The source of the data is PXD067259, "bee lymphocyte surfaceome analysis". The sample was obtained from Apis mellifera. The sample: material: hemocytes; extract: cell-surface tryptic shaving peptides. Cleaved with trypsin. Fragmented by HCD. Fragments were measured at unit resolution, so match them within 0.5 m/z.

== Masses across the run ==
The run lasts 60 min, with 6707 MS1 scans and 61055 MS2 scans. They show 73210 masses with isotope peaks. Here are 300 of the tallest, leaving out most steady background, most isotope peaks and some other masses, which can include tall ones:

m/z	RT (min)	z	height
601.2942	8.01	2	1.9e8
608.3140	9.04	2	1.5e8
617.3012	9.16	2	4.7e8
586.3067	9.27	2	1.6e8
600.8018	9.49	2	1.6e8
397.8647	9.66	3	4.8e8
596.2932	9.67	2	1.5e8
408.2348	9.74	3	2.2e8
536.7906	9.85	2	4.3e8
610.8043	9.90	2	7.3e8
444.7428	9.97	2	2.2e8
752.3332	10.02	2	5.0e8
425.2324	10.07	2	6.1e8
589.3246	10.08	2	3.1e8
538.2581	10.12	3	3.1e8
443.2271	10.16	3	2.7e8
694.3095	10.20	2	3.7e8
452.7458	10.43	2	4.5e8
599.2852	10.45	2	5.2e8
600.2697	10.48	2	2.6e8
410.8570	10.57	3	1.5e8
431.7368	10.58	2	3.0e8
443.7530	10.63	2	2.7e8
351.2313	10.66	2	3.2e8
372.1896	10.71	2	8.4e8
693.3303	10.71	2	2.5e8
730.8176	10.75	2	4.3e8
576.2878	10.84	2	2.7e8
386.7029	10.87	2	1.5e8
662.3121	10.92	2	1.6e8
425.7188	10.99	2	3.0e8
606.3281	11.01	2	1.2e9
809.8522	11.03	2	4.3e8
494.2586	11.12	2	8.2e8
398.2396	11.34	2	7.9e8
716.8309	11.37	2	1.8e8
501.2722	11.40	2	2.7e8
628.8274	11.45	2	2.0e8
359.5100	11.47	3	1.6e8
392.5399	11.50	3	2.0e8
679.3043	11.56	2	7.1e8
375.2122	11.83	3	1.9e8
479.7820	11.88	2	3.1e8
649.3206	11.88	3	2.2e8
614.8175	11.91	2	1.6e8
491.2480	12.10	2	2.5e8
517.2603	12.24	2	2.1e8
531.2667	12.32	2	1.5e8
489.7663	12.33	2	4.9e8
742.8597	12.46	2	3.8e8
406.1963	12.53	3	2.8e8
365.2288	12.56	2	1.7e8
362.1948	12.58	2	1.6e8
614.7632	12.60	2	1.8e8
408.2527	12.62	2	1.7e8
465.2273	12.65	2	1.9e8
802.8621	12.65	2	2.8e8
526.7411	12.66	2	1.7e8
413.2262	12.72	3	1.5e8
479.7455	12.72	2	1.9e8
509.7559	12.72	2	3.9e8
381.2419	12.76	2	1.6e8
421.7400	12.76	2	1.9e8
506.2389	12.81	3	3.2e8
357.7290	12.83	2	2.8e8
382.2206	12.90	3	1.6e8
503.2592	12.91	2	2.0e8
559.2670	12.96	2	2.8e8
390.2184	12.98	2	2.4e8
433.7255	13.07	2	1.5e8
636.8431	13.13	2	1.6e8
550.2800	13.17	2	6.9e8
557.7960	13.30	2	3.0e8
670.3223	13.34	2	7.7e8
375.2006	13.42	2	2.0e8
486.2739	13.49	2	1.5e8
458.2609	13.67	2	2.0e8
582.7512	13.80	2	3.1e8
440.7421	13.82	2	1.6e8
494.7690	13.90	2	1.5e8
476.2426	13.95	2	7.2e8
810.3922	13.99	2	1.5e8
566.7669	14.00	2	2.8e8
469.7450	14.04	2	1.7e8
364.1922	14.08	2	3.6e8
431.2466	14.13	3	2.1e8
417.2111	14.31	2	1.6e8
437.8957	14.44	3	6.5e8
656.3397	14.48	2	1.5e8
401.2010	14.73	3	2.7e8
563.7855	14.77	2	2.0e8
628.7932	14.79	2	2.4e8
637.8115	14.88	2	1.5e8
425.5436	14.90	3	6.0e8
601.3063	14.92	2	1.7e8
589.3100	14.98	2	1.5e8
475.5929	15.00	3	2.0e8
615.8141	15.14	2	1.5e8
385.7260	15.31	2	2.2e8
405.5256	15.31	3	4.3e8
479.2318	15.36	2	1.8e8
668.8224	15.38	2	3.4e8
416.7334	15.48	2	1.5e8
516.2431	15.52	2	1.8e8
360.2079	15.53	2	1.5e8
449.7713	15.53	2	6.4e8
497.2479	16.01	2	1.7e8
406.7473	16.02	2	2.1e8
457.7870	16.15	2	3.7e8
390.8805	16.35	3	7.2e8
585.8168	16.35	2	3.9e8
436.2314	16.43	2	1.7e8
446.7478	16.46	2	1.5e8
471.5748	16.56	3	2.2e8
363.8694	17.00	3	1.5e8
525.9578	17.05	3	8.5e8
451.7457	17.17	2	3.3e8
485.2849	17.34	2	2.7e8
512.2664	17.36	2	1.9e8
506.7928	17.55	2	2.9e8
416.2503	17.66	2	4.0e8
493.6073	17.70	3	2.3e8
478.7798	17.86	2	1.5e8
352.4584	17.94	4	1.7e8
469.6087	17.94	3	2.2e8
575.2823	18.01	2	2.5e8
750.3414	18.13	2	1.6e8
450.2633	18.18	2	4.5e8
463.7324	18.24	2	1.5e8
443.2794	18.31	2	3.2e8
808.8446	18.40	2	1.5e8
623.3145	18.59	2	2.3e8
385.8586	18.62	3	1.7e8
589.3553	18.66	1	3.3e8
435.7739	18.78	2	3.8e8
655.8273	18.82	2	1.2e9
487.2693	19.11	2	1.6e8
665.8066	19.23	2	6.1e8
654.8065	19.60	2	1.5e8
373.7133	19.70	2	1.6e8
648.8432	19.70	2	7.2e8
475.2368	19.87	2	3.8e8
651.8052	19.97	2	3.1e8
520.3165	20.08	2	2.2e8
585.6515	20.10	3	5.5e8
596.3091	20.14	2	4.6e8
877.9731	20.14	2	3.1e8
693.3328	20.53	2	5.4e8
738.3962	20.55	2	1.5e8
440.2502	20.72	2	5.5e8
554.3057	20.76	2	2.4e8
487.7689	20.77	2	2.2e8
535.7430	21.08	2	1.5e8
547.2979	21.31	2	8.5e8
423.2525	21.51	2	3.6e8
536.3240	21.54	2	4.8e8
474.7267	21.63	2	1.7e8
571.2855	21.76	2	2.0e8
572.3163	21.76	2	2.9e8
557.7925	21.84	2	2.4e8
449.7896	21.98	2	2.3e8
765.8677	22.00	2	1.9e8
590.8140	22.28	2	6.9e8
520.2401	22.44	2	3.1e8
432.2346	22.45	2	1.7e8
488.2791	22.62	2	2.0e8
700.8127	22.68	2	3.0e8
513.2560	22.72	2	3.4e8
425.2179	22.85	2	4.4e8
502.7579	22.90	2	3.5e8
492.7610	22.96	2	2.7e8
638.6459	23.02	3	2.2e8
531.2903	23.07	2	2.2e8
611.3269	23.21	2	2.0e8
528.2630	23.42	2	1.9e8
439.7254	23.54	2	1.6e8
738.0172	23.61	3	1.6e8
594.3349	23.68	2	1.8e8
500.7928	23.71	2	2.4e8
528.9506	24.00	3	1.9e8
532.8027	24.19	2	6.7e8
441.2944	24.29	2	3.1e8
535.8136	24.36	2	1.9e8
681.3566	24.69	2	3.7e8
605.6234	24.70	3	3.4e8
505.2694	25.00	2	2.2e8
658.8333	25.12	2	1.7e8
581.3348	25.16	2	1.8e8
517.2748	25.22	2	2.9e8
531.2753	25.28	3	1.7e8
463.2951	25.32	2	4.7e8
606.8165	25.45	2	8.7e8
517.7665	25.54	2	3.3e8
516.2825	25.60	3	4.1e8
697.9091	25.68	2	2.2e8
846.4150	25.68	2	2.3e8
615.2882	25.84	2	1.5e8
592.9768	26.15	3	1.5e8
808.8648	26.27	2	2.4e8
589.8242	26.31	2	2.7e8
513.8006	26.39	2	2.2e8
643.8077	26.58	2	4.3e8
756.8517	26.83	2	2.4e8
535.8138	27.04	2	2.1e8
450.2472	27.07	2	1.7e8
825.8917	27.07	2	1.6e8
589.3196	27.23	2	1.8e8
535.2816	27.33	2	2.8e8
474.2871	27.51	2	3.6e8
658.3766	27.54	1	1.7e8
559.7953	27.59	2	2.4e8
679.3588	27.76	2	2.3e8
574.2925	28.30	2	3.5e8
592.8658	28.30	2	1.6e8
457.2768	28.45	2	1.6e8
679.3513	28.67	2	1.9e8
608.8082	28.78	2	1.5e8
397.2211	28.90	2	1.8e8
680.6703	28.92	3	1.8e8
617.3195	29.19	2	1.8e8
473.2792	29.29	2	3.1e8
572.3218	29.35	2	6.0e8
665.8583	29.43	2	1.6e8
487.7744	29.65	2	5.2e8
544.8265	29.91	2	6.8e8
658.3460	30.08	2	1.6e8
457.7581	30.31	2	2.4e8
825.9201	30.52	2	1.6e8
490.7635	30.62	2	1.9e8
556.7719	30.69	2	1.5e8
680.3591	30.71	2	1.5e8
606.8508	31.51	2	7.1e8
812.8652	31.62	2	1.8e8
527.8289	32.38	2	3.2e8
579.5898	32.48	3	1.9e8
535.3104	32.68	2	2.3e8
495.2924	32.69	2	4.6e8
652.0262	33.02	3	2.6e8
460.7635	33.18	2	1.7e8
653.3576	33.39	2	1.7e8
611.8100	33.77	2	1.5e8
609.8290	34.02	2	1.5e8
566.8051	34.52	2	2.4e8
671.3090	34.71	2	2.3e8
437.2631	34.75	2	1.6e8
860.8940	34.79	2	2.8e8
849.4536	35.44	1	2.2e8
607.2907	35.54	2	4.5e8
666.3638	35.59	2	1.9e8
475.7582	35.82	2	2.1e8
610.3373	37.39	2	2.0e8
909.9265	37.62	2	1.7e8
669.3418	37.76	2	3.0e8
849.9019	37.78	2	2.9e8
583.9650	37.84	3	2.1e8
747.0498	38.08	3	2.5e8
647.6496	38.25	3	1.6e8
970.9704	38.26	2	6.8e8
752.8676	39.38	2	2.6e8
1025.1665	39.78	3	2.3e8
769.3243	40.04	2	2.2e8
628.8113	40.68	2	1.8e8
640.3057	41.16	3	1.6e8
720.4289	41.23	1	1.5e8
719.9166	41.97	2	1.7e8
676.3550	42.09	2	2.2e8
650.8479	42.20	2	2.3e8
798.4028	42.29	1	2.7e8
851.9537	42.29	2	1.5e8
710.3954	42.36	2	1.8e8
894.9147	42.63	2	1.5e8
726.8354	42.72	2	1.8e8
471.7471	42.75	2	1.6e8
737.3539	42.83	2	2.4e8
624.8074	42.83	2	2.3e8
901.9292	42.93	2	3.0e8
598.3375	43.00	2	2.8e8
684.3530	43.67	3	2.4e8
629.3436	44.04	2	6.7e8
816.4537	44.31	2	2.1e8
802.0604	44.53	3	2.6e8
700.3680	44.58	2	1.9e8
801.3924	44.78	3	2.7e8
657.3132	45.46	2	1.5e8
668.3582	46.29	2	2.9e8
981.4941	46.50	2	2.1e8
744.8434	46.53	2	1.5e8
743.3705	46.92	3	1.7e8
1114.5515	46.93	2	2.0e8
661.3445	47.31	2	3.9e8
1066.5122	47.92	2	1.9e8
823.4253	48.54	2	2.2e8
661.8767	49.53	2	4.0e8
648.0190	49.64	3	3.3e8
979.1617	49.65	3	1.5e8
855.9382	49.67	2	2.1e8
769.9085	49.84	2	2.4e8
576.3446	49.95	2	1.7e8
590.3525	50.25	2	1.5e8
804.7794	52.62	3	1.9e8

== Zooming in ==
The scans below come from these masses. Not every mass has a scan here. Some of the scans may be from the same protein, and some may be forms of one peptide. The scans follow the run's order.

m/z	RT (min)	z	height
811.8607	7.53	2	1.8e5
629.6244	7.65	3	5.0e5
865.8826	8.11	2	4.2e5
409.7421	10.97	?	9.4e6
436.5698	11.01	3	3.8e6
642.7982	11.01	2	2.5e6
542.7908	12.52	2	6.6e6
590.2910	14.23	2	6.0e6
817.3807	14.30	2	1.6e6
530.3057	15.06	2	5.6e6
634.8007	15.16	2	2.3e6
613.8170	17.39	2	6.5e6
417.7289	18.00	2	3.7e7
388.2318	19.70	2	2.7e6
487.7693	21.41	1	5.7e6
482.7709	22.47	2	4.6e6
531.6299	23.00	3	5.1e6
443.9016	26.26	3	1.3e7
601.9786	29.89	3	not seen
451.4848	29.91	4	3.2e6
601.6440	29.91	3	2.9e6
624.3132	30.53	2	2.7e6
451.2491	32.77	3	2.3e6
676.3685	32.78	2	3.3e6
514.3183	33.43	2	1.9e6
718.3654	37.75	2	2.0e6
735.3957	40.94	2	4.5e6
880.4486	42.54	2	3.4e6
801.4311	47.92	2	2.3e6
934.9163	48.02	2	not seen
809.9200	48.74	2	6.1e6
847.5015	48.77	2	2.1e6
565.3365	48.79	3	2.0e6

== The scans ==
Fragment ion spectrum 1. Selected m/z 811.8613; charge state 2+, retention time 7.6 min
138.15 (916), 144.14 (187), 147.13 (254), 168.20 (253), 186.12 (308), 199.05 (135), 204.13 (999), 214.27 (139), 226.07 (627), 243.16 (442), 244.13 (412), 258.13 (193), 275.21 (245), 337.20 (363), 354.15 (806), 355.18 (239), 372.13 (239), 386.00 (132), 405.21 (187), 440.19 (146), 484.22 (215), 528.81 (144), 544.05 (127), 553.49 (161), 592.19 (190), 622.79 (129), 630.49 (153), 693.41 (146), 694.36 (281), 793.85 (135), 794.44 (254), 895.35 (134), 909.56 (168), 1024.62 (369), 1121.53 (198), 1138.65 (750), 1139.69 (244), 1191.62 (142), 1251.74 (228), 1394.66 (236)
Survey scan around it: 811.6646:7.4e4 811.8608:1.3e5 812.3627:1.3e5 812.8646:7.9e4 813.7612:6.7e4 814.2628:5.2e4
Candidate sequences:
1. ENQINDDTTSTEQK: almost certain, 99%
Protein: Signal recognition particle subunit SRP68 (552776, A0A7M7TFY9)
Interpreted peaks:
354.15 b3-H2O
1138.65 y10
226.07 b2-H2O
1024.62 y9
147.13 y1
794.44 y7
275.21 y2
1139.69 y10 13C
372.13 b3
1251.74 y11
1121.53 y10-NH3
258.13 y2-NH3
592.19 y5
909.56 y8
693.41 y6
1191.62 a11

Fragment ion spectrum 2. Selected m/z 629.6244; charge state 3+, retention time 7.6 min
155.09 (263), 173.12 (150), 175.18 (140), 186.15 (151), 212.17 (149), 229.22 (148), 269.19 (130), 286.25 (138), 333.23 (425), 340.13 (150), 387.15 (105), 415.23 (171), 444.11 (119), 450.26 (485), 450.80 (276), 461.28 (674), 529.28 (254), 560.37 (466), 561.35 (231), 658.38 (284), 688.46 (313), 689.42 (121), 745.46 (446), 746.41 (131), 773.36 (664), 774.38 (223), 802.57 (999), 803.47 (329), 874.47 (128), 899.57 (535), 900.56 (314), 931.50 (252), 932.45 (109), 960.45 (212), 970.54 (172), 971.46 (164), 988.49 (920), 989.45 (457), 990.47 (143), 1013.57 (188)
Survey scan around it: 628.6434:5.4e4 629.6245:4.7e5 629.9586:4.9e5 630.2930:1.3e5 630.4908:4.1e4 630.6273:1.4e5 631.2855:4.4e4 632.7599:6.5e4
Candidate sequences:
1. REENEDTGGPGGQVQGTR: almost certain, 99%
Protein: U5 small nuclear ribonucleoprotein 200 kDa helicase (LOC551530, A0A7M7MXH7)
Interpreted peaks:
802.57 y8
988.49 b9
461.28 y4
773.36 b6
899.57 y9
450.26 y9²⁺
560.37 y5
989.45 b9 13C
745.46 y7
333.23 y3
803.47 y8 13C
900.56 y9 13C
688.46 y6
658.38 b5
529.28 b4
931.50 b8
561.35 y5 13C
774.38 b6 13C
1013.57 y11
415.23 b3
175.18 y1
286.25 b2
746.41 y7 13C
269.19 b2-NH3
874.47 b7
689.42 y6 13C
932.45 b8 13C
387.15 b6²⁺ or a3

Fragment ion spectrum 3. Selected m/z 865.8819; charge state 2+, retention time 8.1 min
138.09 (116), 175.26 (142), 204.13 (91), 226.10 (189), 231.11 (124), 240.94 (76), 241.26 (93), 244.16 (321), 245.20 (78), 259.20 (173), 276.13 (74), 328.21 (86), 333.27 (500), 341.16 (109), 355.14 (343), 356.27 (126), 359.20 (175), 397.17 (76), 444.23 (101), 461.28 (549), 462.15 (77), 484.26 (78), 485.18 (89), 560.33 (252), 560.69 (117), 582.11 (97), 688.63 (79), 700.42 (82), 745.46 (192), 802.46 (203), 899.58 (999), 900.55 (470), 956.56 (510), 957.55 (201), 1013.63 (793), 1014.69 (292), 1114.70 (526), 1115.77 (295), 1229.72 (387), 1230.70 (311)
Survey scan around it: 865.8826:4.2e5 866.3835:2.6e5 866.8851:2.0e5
Against scan 2, this peptide measures about 156.10 Da lighter. The peaks in common include that scan's y3, y4, y5, y6, y7, y8, y9 and y11. Shifted by that mass: that scan's b3 to 259.20 (b2 here).
Candidate sequences:
1. EENEDTGGPGGQVQGTR: almost certain, 99%
Protein: U5 small nuclear ribonucleoprotein 200 kDa helicase (LOC551530, A0A7M7MXH7)
Interpreted peaks:
899.58 y9
1013.63 y11
461.28 y4
1114.70 y12
956.56 y10
333.27 y3
900.55 y9 13C
1229.72 y13
355.14 b3-H2O
1230.70 y13 13C
1115.77 y12 13C
1014.69 y11 13C
560.33 y5
802.46 y8
957.55 y10 13C
745.46 y7
259.20 b2
175.26 y1
231.11 a2
444.23 y4-NH3
241.26 b2-H2O
485.18 b4-NH3
700.42 b6-H2O
688.63 y6
484.26 b4-H2O
462.15 y4 13C
276.13 y2

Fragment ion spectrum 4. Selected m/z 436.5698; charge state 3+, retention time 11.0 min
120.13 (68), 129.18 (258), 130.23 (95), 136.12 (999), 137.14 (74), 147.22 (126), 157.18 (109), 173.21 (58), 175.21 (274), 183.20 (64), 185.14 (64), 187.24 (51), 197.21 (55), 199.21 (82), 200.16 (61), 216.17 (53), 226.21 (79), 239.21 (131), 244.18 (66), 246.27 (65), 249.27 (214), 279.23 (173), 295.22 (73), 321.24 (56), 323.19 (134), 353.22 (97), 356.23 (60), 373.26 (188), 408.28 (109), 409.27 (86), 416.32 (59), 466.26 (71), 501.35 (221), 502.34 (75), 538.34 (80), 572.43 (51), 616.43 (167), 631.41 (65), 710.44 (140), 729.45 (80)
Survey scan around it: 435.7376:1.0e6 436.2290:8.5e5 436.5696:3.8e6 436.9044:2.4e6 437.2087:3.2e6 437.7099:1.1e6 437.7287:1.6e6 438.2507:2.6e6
Candidate sequences:
1. YISSQLDKPTR: almost certain, 99%
Protein: U5 small nuclear ribonucleoprotein 200 kDa helicase (LOC551530, A0A7M7MXH7)
Interpreted peaks:
136.12 imm. Y
175.21 y1
501.35 y4
249.27 a2
373.26 y3
616.43 y5
157.18 y1-H2O
729.45 y6
502.34 y4 13C
187.24 y3²⁺

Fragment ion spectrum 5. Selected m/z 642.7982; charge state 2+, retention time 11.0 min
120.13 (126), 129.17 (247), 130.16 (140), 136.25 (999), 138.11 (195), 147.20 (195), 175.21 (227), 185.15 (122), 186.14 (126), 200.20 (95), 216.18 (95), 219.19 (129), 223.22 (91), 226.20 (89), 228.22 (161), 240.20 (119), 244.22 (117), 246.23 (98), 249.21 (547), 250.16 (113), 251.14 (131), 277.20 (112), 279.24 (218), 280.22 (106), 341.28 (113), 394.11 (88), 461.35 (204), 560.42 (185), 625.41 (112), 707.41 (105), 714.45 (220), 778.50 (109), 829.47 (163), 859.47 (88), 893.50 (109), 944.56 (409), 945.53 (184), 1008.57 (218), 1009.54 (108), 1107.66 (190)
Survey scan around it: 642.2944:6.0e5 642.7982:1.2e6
Candidate sequences:
1. IYDDAM(+15.99)VSQAR: almost certain, 99%
Protein: U5 small nuclear ribonucleoprotein 200 kDa helicase (LOC551530, A0A7M7MXH7)
Interpreted peaks:
136.25 imm. Y
249.21 a2
175.21 y1
1008.57 y9
461.35 y4
560.42 y5
228.22 y2-H2O
277.20 b2
778.50 y7
893.50 y8
1009.54 y9 13C
707.41 y6
246.23 y2

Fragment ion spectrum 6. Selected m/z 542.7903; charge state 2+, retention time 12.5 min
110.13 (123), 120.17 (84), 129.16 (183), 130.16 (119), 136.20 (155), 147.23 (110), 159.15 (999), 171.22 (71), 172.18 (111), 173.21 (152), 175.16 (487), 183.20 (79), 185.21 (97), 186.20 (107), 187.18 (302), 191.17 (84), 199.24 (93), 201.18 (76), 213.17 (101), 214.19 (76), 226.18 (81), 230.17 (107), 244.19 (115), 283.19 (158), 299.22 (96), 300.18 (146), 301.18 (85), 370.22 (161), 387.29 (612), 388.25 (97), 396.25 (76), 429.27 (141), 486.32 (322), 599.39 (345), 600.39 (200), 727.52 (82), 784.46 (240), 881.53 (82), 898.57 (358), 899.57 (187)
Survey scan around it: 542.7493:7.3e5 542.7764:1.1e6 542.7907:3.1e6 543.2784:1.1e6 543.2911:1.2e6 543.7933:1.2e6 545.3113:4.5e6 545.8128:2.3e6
Candidate sequences:
1. SVNGQLVPDR: almost certain, 99%
Protein: Alpha-galactosidase (LOC725899, A0A7M7H421)
Interpreted peaks:
159.15 a2
387.29 y3
175.16 y1
898.57 y8
599.39 y5
486.32 y4 or b5
187.18 b2
784.46 y7
899.57 y8 13C
370.22 y3-NH3
283.19 b3-H2O
300.18 y5²⁺
388.25 y3 13C
301.18 b3
727.52 y6
881.53 y8-NH3

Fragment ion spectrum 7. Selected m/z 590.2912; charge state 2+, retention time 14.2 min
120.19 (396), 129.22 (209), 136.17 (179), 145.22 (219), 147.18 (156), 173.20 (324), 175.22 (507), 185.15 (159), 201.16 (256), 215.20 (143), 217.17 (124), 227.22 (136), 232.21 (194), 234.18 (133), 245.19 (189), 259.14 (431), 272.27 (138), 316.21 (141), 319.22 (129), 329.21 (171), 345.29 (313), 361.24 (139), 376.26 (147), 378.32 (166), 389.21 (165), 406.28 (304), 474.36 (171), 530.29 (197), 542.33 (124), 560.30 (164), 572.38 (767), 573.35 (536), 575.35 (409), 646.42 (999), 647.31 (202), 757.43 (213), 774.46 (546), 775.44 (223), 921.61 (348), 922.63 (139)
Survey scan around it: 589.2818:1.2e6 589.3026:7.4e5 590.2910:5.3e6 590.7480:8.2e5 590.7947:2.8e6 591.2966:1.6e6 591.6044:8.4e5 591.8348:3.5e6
Candidate sequences:
1. SGNFQATELGR: almost certain, 99%
Protein: U5 small nuclear ribonucleoprotein 200 kDa helicase (LOC551530, A0A7M7MXH7)
Interpreted peaks:
646.42 y6
774.46 y7
175.22 y1
259.14 b3
575.35 y5
120.19 imm. F
921.61 y8
345.29 y3
406.28 b4
775.44 y7 13C
145.22 b2
757.43 y7-NH3
647.31 y6 13C
232.21 y2
474.36 y4
378.32 a4
389.21 b4-NH3
215.20 y2-NH3
922.63 y8 13C

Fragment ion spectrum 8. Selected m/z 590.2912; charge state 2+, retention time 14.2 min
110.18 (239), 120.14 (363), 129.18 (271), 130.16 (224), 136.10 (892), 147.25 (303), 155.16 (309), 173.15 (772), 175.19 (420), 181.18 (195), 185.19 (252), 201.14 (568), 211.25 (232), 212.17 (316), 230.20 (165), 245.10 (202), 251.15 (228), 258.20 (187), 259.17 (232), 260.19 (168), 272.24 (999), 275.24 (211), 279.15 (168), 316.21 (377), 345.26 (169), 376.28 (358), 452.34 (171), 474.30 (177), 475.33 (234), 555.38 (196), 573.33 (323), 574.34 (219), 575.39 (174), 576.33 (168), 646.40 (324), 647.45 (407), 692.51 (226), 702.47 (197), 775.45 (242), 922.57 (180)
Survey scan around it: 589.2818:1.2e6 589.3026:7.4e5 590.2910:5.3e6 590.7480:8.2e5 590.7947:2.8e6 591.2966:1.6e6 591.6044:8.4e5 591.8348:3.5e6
Same precursor as scan 7 and at about the same time. Recurring here: that scan's b3, y1, y3, y4 and y6.
Candidate sequences:
1. SGNFQATELGR: highly likely, 90%
Protein: U5 small nuclear ribonucleoprotein 200 kDa helicase (LOC551530, A0A7M7MXH7)
Interpreted peaks:
175.19 y1
120.14 imm. F
646.40 y6
259.17 b3
474.30 y4
345.26 y3

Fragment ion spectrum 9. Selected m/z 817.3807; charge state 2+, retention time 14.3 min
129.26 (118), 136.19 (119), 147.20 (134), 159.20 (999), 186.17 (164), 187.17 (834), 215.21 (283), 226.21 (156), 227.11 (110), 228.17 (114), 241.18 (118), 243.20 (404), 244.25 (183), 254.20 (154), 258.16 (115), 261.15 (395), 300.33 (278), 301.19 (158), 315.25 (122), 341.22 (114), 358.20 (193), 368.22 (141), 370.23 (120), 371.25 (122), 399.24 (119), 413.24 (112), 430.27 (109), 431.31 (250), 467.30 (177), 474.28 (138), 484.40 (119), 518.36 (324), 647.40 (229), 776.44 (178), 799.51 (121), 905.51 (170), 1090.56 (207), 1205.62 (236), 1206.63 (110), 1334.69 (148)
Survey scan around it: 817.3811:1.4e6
Candidate sequences:
1. SVLEDGQEEESGINK: almost certain, 99%
Protein: Signal recognition particle subunit SRP68 (552776, A0A7M7TFY9)
Interpreted peaks:
159.20 a2
187.17 b2
243.20 y2-H2O
261.15 y2
518.36 y5
300.33 b3
431.31 y4
1205.62 y11
647.40 y6
1090.56 y10
776.44 y7
905.51 y8
1334.69 y12
147.20 y1
129.26 y1-H2O
413.24 y4-H2O
1206.63 y11 13C

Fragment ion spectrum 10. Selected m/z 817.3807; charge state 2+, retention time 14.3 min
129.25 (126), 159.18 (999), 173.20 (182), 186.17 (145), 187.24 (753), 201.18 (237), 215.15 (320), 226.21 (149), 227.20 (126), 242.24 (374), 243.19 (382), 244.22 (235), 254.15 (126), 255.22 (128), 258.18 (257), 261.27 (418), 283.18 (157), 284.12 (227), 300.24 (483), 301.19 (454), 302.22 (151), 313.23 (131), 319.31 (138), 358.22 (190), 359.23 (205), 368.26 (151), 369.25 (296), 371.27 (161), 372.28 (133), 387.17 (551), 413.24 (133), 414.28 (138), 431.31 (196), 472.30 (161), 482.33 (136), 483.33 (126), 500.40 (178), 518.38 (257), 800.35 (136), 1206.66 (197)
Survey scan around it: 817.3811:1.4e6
Same precursor as scan 9 and at about the same time. Shared peaks include that scan's b2, b3, y2, y4 and y5.
Candidate sequences:
1. SVLEDGQEEESGINK: highly likely, 90%
Protein: Signal recognition particle subunit SRP68 (552776, A0A7M7TFY9)
Interpreted peaks:
159.18 a2
187.24 b2
300.24 b3
261.27 y2
243.19 y2-H2O
518.38 y5
431.31 y4
500.40 y5-H2O
414.28 y4-NH3
413.24 y4-H2O
129.25 y1-H2O

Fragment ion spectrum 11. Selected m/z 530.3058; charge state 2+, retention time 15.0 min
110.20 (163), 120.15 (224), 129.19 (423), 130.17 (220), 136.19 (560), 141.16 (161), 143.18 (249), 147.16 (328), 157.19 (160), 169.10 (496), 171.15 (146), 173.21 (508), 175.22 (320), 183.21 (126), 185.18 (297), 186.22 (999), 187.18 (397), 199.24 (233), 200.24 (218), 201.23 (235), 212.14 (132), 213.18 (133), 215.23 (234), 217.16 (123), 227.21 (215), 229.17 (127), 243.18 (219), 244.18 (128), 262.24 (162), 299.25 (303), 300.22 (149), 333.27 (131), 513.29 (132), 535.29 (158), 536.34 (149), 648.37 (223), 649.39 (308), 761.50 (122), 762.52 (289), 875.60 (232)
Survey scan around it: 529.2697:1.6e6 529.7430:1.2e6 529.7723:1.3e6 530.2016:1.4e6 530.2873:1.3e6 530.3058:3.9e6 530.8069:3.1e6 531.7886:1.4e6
Candidate sequences:
1. GQIIITTADK: almost certain, 99%
Protein: U5 small nuclear ribonucleoprotein 200 kDa helicase (LOC551530, A0A7M7MXH7)
Interpreted peaks:
186.22 b2
169.10 b2-NH3
129.19 y1-H2O
147.16 y1
299.25 b3
648.37 y6
262.24 y2
535.29 y5
333.27 y3
761.50 y7

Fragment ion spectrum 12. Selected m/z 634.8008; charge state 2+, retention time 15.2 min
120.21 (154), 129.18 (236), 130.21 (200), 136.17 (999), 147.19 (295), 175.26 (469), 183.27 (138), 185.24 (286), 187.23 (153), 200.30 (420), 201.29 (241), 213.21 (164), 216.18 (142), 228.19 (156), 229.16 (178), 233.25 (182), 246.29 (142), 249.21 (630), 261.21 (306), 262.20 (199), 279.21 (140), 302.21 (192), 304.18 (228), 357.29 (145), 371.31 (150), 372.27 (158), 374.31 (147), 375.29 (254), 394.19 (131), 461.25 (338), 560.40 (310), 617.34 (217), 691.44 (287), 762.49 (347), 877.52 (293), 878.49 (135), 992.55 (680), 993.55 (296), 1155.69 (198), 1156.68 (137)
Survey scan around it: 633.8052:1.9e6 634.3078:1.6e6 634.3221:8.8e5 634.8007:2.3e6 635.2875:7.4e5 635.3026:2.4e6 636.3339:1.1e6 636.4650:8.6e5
Against scan 5, the neutral mass is about 15.99 Da lighter. Recurring here: that scan's y1, y2, y4 and y5. Moved by the same mass: scan 5's y6 to 691.44, y7 to 762.49, y8 to 877.52, y9 to 992.55.
Candidate sequences:
1. IYDDAMVSQAR: almost certain, 99%
Protein: U5 small nuclear ribonucleoprotein 200 kDa helicase (LOC551530, A0A7M7MXH7)
Interpreted peaks:
136.17 imm. Y
992.55 y9
249.21 a2
175.26 y1
762.49 y7
461.25 y4
560.40 y5
993.55 y9 13C
877.52 y8
691.44 y6
1155.69 y10
229.16 y2-NH3
228.19 y2-H2O
374.31 y3
357.29 y3-NH3
246.29 y2
1156.68 y10 13C
878.49 y8 13C

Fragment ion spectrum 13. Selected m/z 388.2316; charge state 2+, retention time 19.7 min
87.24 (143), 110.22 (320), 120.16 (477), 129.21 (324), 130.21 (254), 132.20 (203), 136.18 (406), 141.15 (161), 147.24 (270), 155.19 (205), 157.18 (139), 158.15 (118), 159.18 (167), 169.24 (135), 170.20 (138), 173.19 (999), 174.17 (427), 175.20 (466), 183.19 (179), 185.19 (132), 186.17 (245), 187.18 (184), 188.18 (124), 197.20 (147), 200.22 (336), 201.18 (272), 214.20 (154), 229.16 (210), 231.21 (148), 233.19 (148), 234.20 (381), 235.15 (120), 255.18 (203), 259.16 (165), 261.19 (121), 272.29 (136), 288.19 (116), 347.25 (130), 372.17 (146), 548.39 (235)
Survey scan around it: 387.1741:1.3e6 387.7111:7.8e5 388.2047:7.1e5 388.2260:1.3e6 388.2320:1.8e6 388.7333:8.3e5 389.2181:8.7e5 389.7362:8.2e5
Candidate sequences:
1. SILDISK: more likely than not, 80%
2. anything else: less likely, 20%
Protein: Dihydrolipoamide acetyltransferase component of pyruvate dehydrogenase complex (551631, A0A7M7R8J0), if the peptide is right
Interpreted peaks:
173.19 a2
234.20 y2
129.21 y1-H2O
147.24 y1
183.19 b2-H2O
347.25 y3
288.19 y5²⁺

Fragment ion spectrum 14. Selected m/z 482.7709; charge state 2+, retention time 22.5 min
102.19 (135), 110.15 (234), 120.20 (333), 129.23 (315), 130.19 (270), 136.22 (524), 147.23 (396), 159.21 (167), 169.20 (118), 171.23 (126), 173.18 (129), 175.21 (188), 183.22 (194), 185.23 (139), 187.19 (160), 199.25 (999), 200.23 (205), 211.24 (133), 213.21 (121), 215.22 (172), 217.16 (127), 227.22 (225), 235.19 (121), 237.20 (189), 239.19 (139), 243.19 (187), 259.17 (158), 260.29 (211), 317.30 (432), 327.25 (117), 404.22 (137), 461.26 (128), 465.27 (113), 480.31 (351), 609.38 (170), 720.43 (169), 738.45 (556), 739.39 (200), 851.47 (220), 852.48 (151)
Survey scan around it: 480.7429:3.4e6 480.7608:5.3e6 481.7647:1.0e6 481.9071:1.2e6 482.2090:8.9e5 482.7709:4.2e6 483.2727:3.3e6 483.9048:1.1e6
Candidate sequences:
1. LLEEYGLK: almost certain, 99%
Protein: Dihydrolipoamide acetyltransferase component of pyruvate dehydrogenase complex (551631, A0A7M7R8J0)
Interpreted peaks:
199.25 a2
738.45 y6
136.22 imm. Y
317.30 y3
147.23 y1
480.31 y4
129.23 y1-H2O
227.22 b2
851.47 y7
260.29 y2
739.39 y6 13C
243.19 y2-NH3
609.38 y5
720.43 y6-H2O
852.48 y7 13C

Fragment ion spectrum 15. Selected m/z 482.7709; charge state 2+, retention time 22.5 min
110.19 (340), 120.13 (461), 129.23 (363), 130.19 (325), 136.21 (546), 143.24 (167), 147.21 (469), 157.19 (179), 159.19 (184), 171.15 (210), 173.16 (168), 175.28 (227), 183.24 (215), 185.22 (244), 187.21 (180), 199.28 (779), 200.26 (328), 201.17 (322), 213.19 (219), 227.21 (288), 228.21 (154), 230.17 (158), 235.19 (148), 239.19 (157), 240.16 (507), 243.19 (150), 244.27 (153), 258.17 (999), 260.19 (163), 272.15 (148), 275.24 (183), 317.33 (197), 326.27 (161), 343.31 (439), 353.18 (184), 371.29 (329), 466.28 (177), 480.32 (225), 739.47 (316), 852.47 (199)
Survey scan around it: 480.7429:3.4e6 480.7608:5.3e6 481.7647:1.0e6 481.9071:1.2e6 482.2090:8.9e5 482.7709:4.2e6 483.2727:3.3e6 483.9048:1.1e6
The same precursor as scan 14 and at about the same time. Shared peaks include scan 14's b2, y1, y2, y3 and y4.
Candidate sequences:
1. LLEEYGLK: almost certain, 98%
Protein: Dihydrolipoamide acetyltransferase component of pyruvate dehydrogenase complex (551631, A0A7M7R8J0)
Interpreted peaks:
199.28 a2
136.21 imm. Y
147.21 y1
129.23 y1-H2O
227.21 b2
480.32 y4
317.33 y3
260.19 y2
243.19 y2-NH3

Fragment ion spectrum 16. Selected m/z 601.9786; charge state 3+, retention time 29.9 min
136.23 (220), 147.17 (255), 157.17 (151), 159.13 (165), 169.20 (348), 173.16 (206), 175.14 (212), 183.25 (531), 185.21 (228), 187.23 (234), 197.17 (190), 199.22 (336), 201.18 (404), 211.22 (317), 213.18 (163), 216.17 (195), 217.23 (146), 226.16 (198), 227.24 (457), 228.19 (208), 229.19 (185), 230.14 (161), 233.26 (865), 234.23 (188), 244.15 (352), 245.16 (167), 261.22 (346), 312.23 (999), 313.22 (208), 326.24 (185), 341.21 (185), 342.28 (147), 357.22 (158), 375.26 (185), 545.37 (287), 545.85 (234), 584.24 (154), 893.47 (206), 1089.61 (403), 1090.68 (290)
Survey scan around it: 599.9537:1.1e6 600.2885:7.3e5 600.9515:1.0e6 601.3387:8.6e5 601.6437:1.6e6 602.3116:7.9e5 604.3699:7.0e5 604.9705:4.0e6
Candidate sequences:
1. FLNEPLPVESHLDHR as its M+1 isotope: highly likely, 85%
2. anything else: less likely, 15%
Protein: U5 small nuclear ribonucleoprotein 200 kDa helicase (LOC551530, A0A7M7MXH7)
Interpreted peaks:
312.23 y2
233.26 a2
1089.61 y9
261.22 b2
1090.68 y9 13C
545.37 y9²⁺
175.14 y1
893.47 y7
375.26 b3
357.22 b3-H2O
584.24 b5-NH3
157.17 y1-H2O

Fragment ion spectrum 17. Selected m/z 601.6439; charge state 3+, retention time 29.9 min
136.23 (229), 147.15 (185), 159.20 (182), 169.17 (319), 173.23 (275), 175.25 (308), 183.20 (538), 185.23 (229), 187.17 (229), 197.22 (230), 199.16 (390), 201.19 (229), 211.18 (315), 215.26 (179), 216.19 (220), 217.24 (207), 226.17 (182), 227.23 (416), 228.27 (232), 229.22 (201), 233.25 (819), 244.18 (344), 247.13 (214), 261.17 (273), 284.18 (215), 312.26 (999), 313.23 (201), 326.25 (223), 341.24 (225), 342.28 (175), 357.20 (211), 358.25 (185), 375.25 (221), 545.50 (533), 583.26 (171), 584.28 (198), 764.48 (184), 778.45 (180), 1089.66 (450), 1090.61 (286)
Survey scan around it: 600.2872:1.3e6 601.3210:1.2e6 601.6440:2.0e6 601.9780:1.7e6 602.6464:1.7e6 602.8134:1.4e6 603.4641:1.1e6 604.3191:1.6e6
Candidate sequences:
1. FLNEPLPVESHLDHR: highly likely, 90%
Protein: U5 small nuclear ribonucleoprotein 200 kDa helicase (LOC551530, A0A7M7MXH7)
Interpreted peaks:
312.26 y2
233.25 a2
545.50 y9²⁺
1089.66 y9
175.25 y1
1090.61 y9 13C
261.17 b2
375.25 b3
357.20 b3-H2O
584.28 b5-NH3
764.48 y6
583.26 b5-H2O

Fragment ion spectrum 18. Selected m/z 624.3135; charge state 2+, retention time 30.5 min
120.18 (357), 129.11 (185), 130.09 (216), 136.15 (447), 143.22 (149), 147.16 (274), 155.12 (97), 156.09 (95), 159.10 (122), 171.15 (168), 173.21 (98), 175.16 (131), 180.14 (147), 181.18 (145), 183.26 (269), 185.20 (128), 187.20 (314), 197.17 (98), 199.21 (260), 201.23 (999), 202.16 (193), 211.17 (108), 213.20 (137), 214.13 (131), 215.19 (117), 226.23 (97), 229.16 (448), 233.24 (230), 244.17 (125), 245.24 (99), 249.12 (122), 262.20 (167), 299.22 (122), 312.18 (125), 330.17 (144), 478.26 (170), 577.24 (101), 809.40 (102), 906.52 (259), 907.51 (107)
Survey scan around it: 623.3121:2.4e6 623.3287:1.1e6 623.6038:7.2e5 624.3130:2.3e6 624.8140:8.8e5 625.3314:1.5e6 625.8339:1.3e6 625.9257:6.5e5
Candidate sequences:
1. DILPTMVTDDK: almost certain, 99%
Protein: Signal recognition particle subunit SRP68 (552776, A0A7M7TFY9)
Interpreted peaks:
201.23 a2
229.16 b2
147.16 y1
906.52 y8
130.09 y1-NH3
129.11 y1-H2O
478.26 y4
262.20 y2
244.17 y2-H2O
211.17 b2-H2O
907.51 y8 13C
809.40 y7
577.24 y5

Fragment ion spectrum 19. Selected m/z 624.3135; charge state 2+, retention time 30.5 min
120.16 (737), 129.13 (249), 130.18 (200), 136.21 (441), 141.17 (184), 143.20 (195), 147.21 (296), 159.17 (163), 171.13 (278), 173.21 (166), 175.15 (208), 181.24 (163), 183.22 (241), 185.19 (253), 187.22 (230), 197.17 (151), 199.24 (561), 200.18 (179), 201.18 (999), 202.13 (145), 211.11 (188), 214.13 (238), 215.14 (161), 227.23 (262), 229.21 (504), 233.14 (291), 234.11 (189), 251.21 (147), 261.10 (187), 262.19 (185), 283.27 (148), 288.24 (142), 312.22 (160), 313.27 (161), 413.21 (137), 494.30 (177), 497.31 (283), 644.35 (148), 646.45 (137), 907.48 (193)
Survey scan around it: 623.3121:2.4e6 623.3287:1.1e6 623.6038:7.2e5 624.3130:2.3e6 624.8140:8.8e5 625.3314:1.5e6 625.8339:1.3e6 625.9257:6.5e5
Candidate sequences:
1. DILPTMVTDDK: highly likely, 90%
Protein: Signal recognition particle subunit SRP68 (552776, A0A7M7TFY9)
Interpreted peaks:
201.18 a2
229.21 b2
147.21 y1
129.13 y1-H2O
211.11 b2-H2O

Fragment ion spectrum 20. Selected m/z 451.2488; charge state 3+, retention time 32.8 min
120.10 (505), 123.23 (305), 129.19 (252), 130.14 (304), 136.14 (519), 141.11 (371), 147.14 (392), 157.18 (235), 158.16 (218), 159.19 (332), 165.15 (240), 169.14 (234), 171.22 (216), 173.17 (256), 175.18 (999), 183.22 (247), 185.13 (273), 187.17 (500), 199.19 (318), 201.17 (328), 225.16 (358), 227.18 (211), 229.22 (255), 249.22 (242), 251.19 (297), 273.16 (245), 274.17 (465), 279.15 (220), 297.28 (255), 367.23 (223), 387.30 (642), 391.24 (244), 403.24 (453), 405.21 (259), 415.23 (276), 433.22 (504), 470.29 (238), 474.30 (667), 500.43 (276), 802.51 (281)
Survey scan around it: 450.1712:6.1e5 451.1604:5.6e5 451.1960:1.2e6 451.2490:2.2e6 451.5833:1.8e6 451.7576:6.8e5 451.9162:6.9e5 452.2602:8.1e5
Candidate sequences:
1. ADLIHSAAVALDR: almost certain, 99%
Protein: U5 small nuclear ribonucleoprotein 200 kDa helicase (LOC551530, A0A7M7MXH7)
Interpreted peaks:
175.18 y1
474.30 y4
187.17 b2
403.24 y3
159.19 a2
802.51 y8
273.16 y2-NH3
470.29 y9²⁺
157.18 y1-H2O
169.14 b2-H2O

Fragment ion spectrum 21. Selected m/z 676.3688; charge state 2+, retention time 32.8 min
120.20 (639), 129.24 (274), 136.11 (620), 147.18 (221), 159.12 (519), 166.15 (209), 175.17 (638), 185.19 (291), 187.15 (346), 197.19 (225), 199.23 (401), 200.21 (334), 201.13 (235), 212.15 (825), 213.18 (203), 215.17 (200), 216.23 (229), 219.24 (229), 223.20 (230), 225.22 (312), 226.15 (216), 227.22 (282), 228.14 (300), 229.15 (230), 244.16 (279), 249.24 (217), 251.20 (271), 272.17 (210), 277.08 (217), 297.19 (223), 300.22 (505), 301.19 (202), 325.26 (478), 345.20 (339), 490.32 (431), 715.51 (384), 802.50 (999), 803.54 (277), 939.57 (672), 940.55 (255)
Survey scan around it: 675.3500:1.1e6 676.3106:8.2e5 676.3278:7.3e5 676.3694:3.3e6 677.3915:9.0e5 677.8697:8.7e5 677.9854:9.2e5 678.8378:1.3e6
Same neutral mass as scan 20, at another charge and at about the same time. Recurring here: that scan's b2, y1 and y8.
Candidate sequences:
1. ADLIHSAAVALDR: almost certain, 99%
Protein: U5 small nuclear ribonucleoprotein 200 kDa helicase (LOC551530, A0A7M7MXH7)
Interpreted peaks:
802.50 y8
939.57 y9
175.17 y1
159.12 a2
300.22 b3
715.51 y7
187.15 b2
803.54 y8 13C
940.55 y9 13C
272.17 a3 or y2-H2O

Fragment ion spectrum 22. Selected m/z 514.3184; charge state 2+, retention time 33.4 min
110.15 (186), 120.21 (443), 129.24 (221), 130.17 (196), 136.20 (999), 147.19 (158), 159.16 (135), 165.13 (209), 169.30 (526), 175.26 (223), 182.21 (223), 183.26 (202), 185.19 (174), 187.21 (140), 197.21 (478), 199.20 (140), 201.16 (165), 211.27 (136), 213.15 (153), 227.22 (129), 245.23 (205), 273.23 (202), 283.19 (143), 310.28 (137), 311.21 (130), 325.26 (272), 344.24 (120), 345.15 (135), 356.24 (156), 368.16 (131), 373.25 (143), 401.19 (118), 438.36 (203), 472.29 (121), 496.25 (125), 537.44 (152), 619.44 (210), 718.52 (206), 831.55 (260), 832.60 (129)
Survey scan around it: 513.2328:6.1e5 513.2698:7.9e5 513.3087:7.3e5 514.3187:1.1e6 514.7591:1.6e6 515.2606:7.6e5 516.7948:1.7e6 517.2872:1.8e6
Candidate sequences:
1. PVIVFVPTR: almost certain, 99%
Protein: U5 small nuclear ribonucleoprotein 200 kDa helicase (LOC551530, A0A7M7MXH7)
Interpreted peaks:
169.30 a2
197.21 b2
120.21 imm. F
831.55 y7
175.26 y1
619.44 y5
718.52 y6
356.24 y3-NH3
373.25 y3
310.28 b3
832.60 y7 13C
472.29 y4

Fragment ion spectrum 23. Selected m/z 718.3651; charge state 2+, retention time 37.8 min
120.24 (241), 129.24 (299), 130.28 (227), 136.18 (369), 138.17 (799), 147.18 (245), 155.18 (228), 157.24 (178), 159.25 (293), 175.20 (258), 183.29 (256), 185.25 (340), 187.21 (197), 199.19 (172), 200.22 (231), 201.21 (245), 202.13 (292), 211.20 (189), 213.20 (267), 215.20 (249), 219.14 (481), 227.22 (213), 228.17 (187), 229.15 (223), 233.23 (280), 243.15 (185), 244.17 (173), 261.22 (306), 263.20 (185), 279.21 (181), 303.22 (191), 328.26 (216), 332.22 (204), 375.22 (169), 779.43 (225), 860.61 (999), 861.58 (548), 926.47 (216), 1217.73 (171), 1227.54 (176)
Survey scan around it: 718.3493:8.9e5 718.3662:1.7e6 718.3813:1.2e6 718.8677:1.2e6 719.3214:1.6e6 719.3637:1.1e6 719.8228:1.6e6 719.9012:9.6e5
Candidate sequences:
1. AM(+15.99)LEDPSFLIAGR: highly likely, 90%
Protein: Dihydrolipoamide acetyltransferase component of pyruvate dehydrogenase complex (551631, A0A7M7R8J0)
Interpreted peaks:
860.61 y8
861.58 y8 13C
219.14 b2
175.20 y1
215.20 y2-NH3
201.21 b2-H2O
120.24 imm. F
332.22 b3
303.22 y3
157.24 y1-H2O
1217.73 y11

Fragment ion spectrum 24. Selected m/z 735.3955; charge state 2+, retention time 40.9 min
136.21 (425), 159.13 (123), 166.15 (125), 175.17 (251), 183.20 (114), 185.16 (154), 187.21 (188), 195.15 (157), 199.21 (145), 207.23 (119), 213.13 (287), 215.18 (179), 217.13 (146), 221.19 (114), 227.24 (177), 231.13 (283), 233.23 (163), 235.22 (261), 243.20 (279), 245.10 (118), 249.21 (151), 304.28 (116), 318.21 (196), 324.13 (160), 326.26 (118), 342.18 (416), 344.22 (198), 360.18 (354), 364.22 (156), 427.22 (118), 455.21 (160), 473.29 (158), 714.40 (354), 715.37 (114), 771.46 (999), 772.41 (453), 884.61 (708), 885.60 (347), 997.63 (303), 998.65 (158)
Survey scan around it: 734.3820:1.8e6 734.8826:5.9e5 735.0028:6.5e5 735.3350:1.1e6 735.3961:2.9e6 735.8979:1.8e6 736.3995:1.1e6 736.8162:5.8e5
Candidate sequences:
1. ETELLLGPLAEER: almost certain, 99%
Protein: U5 small nuclear ribonucleoprotein 200 kDa helicase (LOC551530, A0A7M7MXH7)
Interpreted peaks:
771.46 y7
884.61 y8
772.41 y7 13C
342.18 b3-H2O
360.18 b3
714.40 y6
885.60 y8 13C
997.63 y9
213.13 b2-H2O
231.13 b2
175.17 y1
455.21 b4-H2O
998.65 y9 13C
473.29 b4
304.28 y2
715.37 y6 13C

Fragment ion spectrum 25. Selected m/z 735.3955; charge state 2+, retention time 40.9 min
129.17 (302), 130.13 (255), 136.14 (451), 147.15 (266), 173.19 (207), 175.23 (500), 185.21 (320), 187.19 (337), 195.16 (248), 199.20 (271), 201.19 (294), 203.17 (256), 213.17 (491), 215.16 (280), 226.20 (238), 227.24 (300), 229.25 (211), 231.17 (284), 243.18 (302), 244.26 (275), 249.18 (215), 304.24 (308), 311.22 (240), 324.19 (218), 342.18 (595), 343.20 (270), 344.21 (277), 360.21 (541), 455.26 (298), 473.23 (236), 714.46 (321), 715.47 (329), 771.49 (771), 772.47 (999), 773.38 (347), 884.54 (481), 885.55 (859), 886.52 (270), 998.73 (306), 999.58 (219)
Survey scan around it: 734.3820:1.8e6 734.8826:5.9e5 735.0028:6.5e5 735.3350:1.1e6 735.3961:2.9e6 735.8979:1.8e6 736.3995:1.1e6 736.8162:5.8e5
Same precursor as scan 24 and at about the same time. Recurring here: that scan's b2, b3, b4, y1, y2, y6, y7 and y8.
Candidate sequences:
1. ETELLLGPLAEER: almost certain, 99%
Protein: U5 small nuclear ribonucleoprotein 200 kDa helicase (LOC551530, A0A7M7MXH7)
Interpreted peaks:
771.49 y7
342.18 b3-H2O
360.21 b3
175.23 y1
213.17 b2-H2O
884.54 y8
714.46 y6
304.24 y2
455.26 b4-H2O
231.17 b2
203.17 a2
473.23 b4

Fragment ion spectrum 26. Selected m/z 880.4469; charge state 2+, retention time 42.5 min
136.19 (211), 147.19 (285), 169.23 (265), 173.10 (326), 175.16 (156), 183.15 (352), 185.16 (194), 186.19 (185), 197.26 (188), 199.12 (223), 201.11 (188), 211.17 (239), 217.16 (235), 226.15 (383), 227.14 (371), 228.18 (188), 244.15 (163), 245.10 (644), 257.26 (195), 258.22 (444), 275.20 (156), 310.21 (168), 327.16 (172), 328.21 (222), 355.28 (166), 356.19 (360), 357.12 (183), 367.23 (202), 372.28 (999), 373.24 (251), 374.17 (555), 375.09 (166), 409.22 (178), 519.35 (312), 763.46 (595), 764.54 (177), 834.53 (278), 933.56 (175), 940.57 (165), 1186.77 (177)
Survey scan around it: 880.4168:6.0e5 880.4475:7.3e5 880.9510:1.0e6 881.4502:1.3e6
Candidate sequences:
1. EDEVTGPVVAPFFPQK: almost certain, 99%
Protein: U5 small nuclear ribonucleoprotein 200 kDa helicase (LOC551530, A0A7M7MXH7)
Interpreted peaks:
372.28 y3
245.10 b2
763.46 y6
374.17 b3
258.22 y2-NH3
356.19 b3-H2O
519.35 y4
147.19 y1
834.53 y7
373.24 y3 13C
217.16 a2
257.26 y2-H2O
1186.77 y11
764.54 y6 13C
933.56 y8
355.28 y3-NH3
375.09 b3 13C
275.20 y2

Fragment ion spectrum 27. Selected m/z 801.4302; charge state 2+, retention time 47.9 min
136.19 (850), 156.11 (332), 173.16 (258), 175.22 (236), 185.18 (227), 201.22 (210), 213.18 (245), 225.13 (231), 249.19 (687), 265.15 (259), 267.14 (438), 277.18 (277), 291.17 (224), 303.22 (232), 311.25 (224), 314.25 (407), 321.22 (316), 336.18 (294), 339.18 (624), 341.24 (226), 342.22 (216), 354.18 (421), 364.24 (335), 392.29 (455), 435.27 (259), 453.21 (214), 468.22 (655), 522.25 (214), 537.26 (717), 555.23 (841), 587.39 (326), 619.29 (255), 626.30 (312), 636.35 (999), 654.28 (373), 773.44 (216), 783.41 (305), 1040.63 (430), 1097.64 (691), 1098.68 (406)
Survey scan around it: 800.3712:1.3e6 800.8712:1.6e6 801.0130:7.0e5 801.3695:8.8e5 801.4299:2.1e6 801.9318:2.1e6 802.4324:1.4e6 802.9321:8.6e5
Candidate sequences:
1. LYDLGPNEIGELIR: almost certain, 99%
Protein: U5 small nuclear ribonucleoprotein 200 kDa helicase (LOC551530, A0A7M7MXH7)
Interpreted peaks:
136.19 imm. Y
1097.64 y10
249.19 a2
392.29 b3
1040.63 y9
1098.68 y10 13C
364.24 a3
587.39 y5
277.18 b2
175.22 y1
773.44 b7

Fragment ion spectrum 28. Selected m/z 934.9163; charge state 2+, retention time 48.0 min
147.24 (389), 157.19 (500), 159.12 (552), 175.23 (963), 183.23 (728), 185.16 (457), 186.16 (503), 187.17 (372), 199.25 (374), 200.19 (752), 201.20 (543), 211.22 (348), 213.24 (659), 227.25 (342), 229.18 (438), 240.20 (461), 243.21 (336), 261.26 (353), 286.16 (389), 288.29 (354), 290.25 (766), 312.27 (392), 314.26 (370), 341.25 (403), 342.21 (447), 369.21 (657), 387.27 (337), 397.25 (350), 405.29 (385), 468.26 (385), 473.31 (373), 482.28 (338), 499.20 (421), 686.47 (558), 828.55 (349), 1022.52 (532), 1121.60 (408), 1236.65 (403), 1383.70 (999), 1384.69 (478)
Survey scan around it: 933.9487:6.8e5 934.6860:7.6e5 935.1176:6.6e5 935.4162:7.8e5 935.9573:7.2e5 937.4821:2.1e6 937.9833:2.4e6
Candidate sequences:
1. GVETVFDVMELEDDDR: almost certain, 99%
Protein: U5 small nuclear ribonucleoprotein 200 kDa helicase (LOC551530, A0A7M7MXH7)
Interpreted peaks:
1383.70 y11
175.23 y1
290.25 y2
369.21 b4-H2O
1022.52 y8
157.19 b2
1384.69 y11 13C
1121.60 y9
1236.65 y10
286.16 b3
405.29 y3
468.26 b5-H2O
387.27 b4

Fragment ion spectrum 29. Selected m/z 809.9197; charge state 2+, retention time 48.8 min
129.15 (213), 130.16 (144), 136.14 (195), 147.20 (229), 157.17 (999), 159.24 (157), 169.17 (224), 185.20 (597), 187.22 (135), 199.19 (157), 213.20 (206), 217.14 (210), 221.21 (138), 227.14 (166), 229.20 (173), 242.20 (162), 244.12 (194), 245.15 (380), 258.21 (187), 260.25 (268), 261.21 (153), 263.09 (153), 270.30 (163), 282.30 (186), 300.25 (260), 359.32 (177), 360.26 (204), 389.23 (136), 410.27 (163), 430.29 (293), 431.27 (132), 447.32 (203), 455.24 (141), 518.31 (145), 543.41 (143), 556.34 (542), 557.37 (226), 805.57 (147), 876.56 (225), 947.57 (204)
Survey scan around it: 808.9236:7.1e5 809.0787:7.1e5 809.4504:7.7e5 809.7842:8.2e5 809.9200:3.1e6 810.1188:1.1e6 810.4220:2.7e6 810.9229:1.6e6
Candidate sequences:
1. AIDEDQAADFLAVLK: almost certain, 99%
Protein: Dihydrolipoamide acetyltransferase component of pyruvate dehydrogenase complex (551631, A0A7M7R8J0)
Interpreted peaks:
157.17 a2
185.20 b2
430.29 y4
260.25 y2
300.25 b3
147.20 y1
876.56 y8
129.15 y1-H2O
947.57 y9
359.32 y3
242.20 y2-H2O
805.57 y7
543.41 y5

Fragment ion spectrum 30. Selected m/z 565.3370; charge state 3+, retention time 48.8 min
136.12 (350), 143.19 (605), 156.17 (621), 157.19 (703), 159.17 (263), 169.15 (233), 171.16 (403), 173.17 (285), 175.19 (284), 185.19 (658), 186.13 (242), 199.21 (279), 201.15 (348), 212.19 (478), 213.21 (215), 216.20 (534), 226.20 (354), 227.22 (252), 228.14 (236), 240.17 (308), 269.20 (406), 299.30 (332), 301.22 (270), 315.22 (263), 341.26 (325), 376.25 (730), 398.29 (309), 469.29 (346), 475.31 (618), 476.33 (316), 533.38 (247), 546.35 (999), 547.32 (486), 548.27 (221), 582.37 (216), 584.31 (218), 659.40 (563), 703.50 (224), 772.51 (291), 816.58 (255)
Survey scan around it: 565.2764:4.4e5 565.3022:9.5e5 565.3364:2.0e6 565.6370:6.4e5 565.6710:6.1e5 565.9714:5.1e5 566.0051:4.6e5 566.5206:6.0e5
Candidate sequences:
1. AIINLPQTAILAVGSGR: highly likely, 90%
Protein: Dihydrolipoamide acetyltransferase component of pyruvate dehydrogenase complex (551631, A0A7M7R8J0)
Interpreted peaks:
546.35 y6
376.25 y4
157.19 a2 or y1-H2O
185.19 b2
475.31 y5
659.40 y7
547.32 y6 13C
772.51 y8
175.19 y1
301.22 y3-H2O

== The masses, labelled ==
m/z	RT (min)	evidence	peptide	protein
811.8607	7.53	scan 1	ENQINDDTTSTEQK	Signal recognition particle subunit SRP68 (A0A7M7TFY9)
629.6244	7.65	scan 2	REENEDTGGPGGQVQGTR	U5 small nuclear ribonucleoprotein 200 kDa helicase (A0A7M7MXH7)
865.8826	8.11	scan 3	EENEDTGGPGGQVQGTR	U5 small nuclear ribonucleoprotein 200 kDa helicase (A0A7M7MXH7)
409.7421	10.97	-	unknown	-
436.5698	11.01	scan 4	YISSQLDKPTR	U5 small nuclear ribonucleoprotein 200 kDa helicase (A0A7M7MXH7)
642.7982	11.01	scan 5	IYDDAM(+15.99)VSQAR	U5 small nuclear ribonucleoprotein 200 kDa helicase (A0A7M7MXH7)
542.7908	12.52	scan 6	SVNGQLVPDR	Alpha-galactosidase (A0A7M7H421)
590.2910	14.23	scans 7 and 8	SGNFQATELGR	U5 small nuclear ribonucleoprotein 200 kDa helicase (A0A7M7MXH7)
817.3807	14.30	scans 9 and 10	SVLEDGQEEESGINK	Signal recognition particle subunit SRP68 (A0A7M7TFY9)
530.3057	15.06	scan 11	GQIIITTADK	U5 small nuclear ribonucleoprotein 200 kDa helicase (A0A7M7MXH7)
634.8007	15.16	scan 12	IYDDAMVSQAR	U5 small nuclear ribonucleoprotein 200 kDa helicase (A0A7M7MXH7)
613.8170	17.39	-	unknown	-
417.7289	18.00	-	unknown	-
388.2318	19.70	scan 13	SILDISK (uncertain)	Dihydrolipoamide acetyltransferase component of pyruvate dehydrogenase complex (A0A7M7R8J0), if the peptide is right
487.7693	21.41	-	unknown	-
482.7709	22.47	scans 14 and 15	LLEEYGLK	Dihydrolipoamide acetyltransferase component of pyruvate dehydrogenase complex (A0A7M7R8J0)
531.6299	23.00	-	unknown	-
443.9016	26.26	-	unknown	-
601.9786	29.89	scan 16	FLNEPLPVESHLDHR as its M+1 isotope	U5 small nuclear ribonucleoprotein 200 kDa helicase (A0A7M7MXH7)
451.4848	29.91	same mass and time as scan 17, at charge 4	FLNEPLPVESHLDHR	U5 small nuclear ribonucleoprotein 200 kDa helicase (A0A7M7MXH7)
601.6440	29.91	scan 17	FLNEPLPVESHLDHR	U5 small nuclear ribonucleoprotein 200 kDa helicase (A0A7M7MXH7)
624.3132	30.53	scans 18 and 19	DILPTMVTDDK	Signal recognition particle subunit SRP68 (A0A7M7TFY9)
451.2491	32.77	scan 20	ADLIHSAAVALDR	U5 small nuclear ribonucleoprotein 200 kDa helicase (A0A7M7MXH7)
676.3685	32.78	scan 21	ADLIHSAAVALDR	U5 small nuclear ribonucleoprotein 200 kDa helicase (A0A7M7MXH7)
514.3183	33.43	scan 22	PVIVFVPTR	U5 small nuclear ribonucleoprotein 200 kDa helicase (A0A7M7MXH7)
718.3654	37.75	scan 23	AM(+15.99)LEDPSFLIAGR	Dihydrolipoamide acetyltransferase component of pyruvate dehydrogenase complex (A0A7M7R8J0)
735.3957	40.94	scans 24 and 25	ETELLLGPLAEER	U5 small nuclear ribonucleoprotein 200 kDa helicase (A0A7M7MXH7)
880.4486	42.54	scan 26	EDEVTGPVVAPFFPQK	U5 small nuclear ribonucleoprotein 200 kDa helicase (A0A7M7MXH7)
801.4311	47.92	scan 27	LYDLGPNEIGELIR	U5 small nuclear ribonucleoprotein 200 kDa helicase (A0A7M7MXH7)
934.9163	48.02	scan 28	GVETVFDVMELEDDDR	U5 small nuclear ribonucleoprotein 200 kDa helicase (A0A7M7MXH7)
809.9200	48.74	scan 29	AIDEDQAADFLAVLK	Dihydrolipoamide acetyltransferase component of pyruvate dehydrogenase complex (A0A7M7R8J0)
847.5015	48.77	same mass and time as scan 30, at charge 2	AIINLPQTAILAVGSGR	Dihydrolipoamide acetyltransferase component of pyruvate dehydrogenase complex (A0A7M7R8J0)
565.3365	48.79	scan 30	AIINLPQTAILAVGSGR	Dihydrolipoamide acetyltransferase component of pyruvate dehydrogenase complex (A0A7M7R8J0)

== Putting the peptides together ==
- Scans 1, 9, 10, 18 and 19: 3 peptides of Signal recognition particle subunit SRP68 (552776, A0A7M7TFY9). These scans cover residues 13-26, 82-92 and 476-490 of its 576 residues.
- Scans 2, 3, 4, 5, 7, 8, 11, 12, 16, 17, 20, 21, 22, 24, 25, 26, 27 and 28: 13 peptides of U5 small nuclear ribonucleoprotein 200 kDa helicase (LOC551530, A0A7M7MXH7). These scans cover residues 156-168, 273-283, 383-400, 948-960, 970-980, 1147-1160, 1416-1425, 1470-1480, 1552-1560, 1711-1725, 1972-1987 and 2038-2053 of its 2134 residues.
- Scans 14, 15, 23, 29 and 30: 4 peptides of Dihydrolipoamide acetyltransferase component of pyruvate dehydrogenase complex (551631, A0A7M7R8J0). These scans cover residues 325-332, 547-563 and 586-613 of its 622 residues. Scan 13 may belong here too.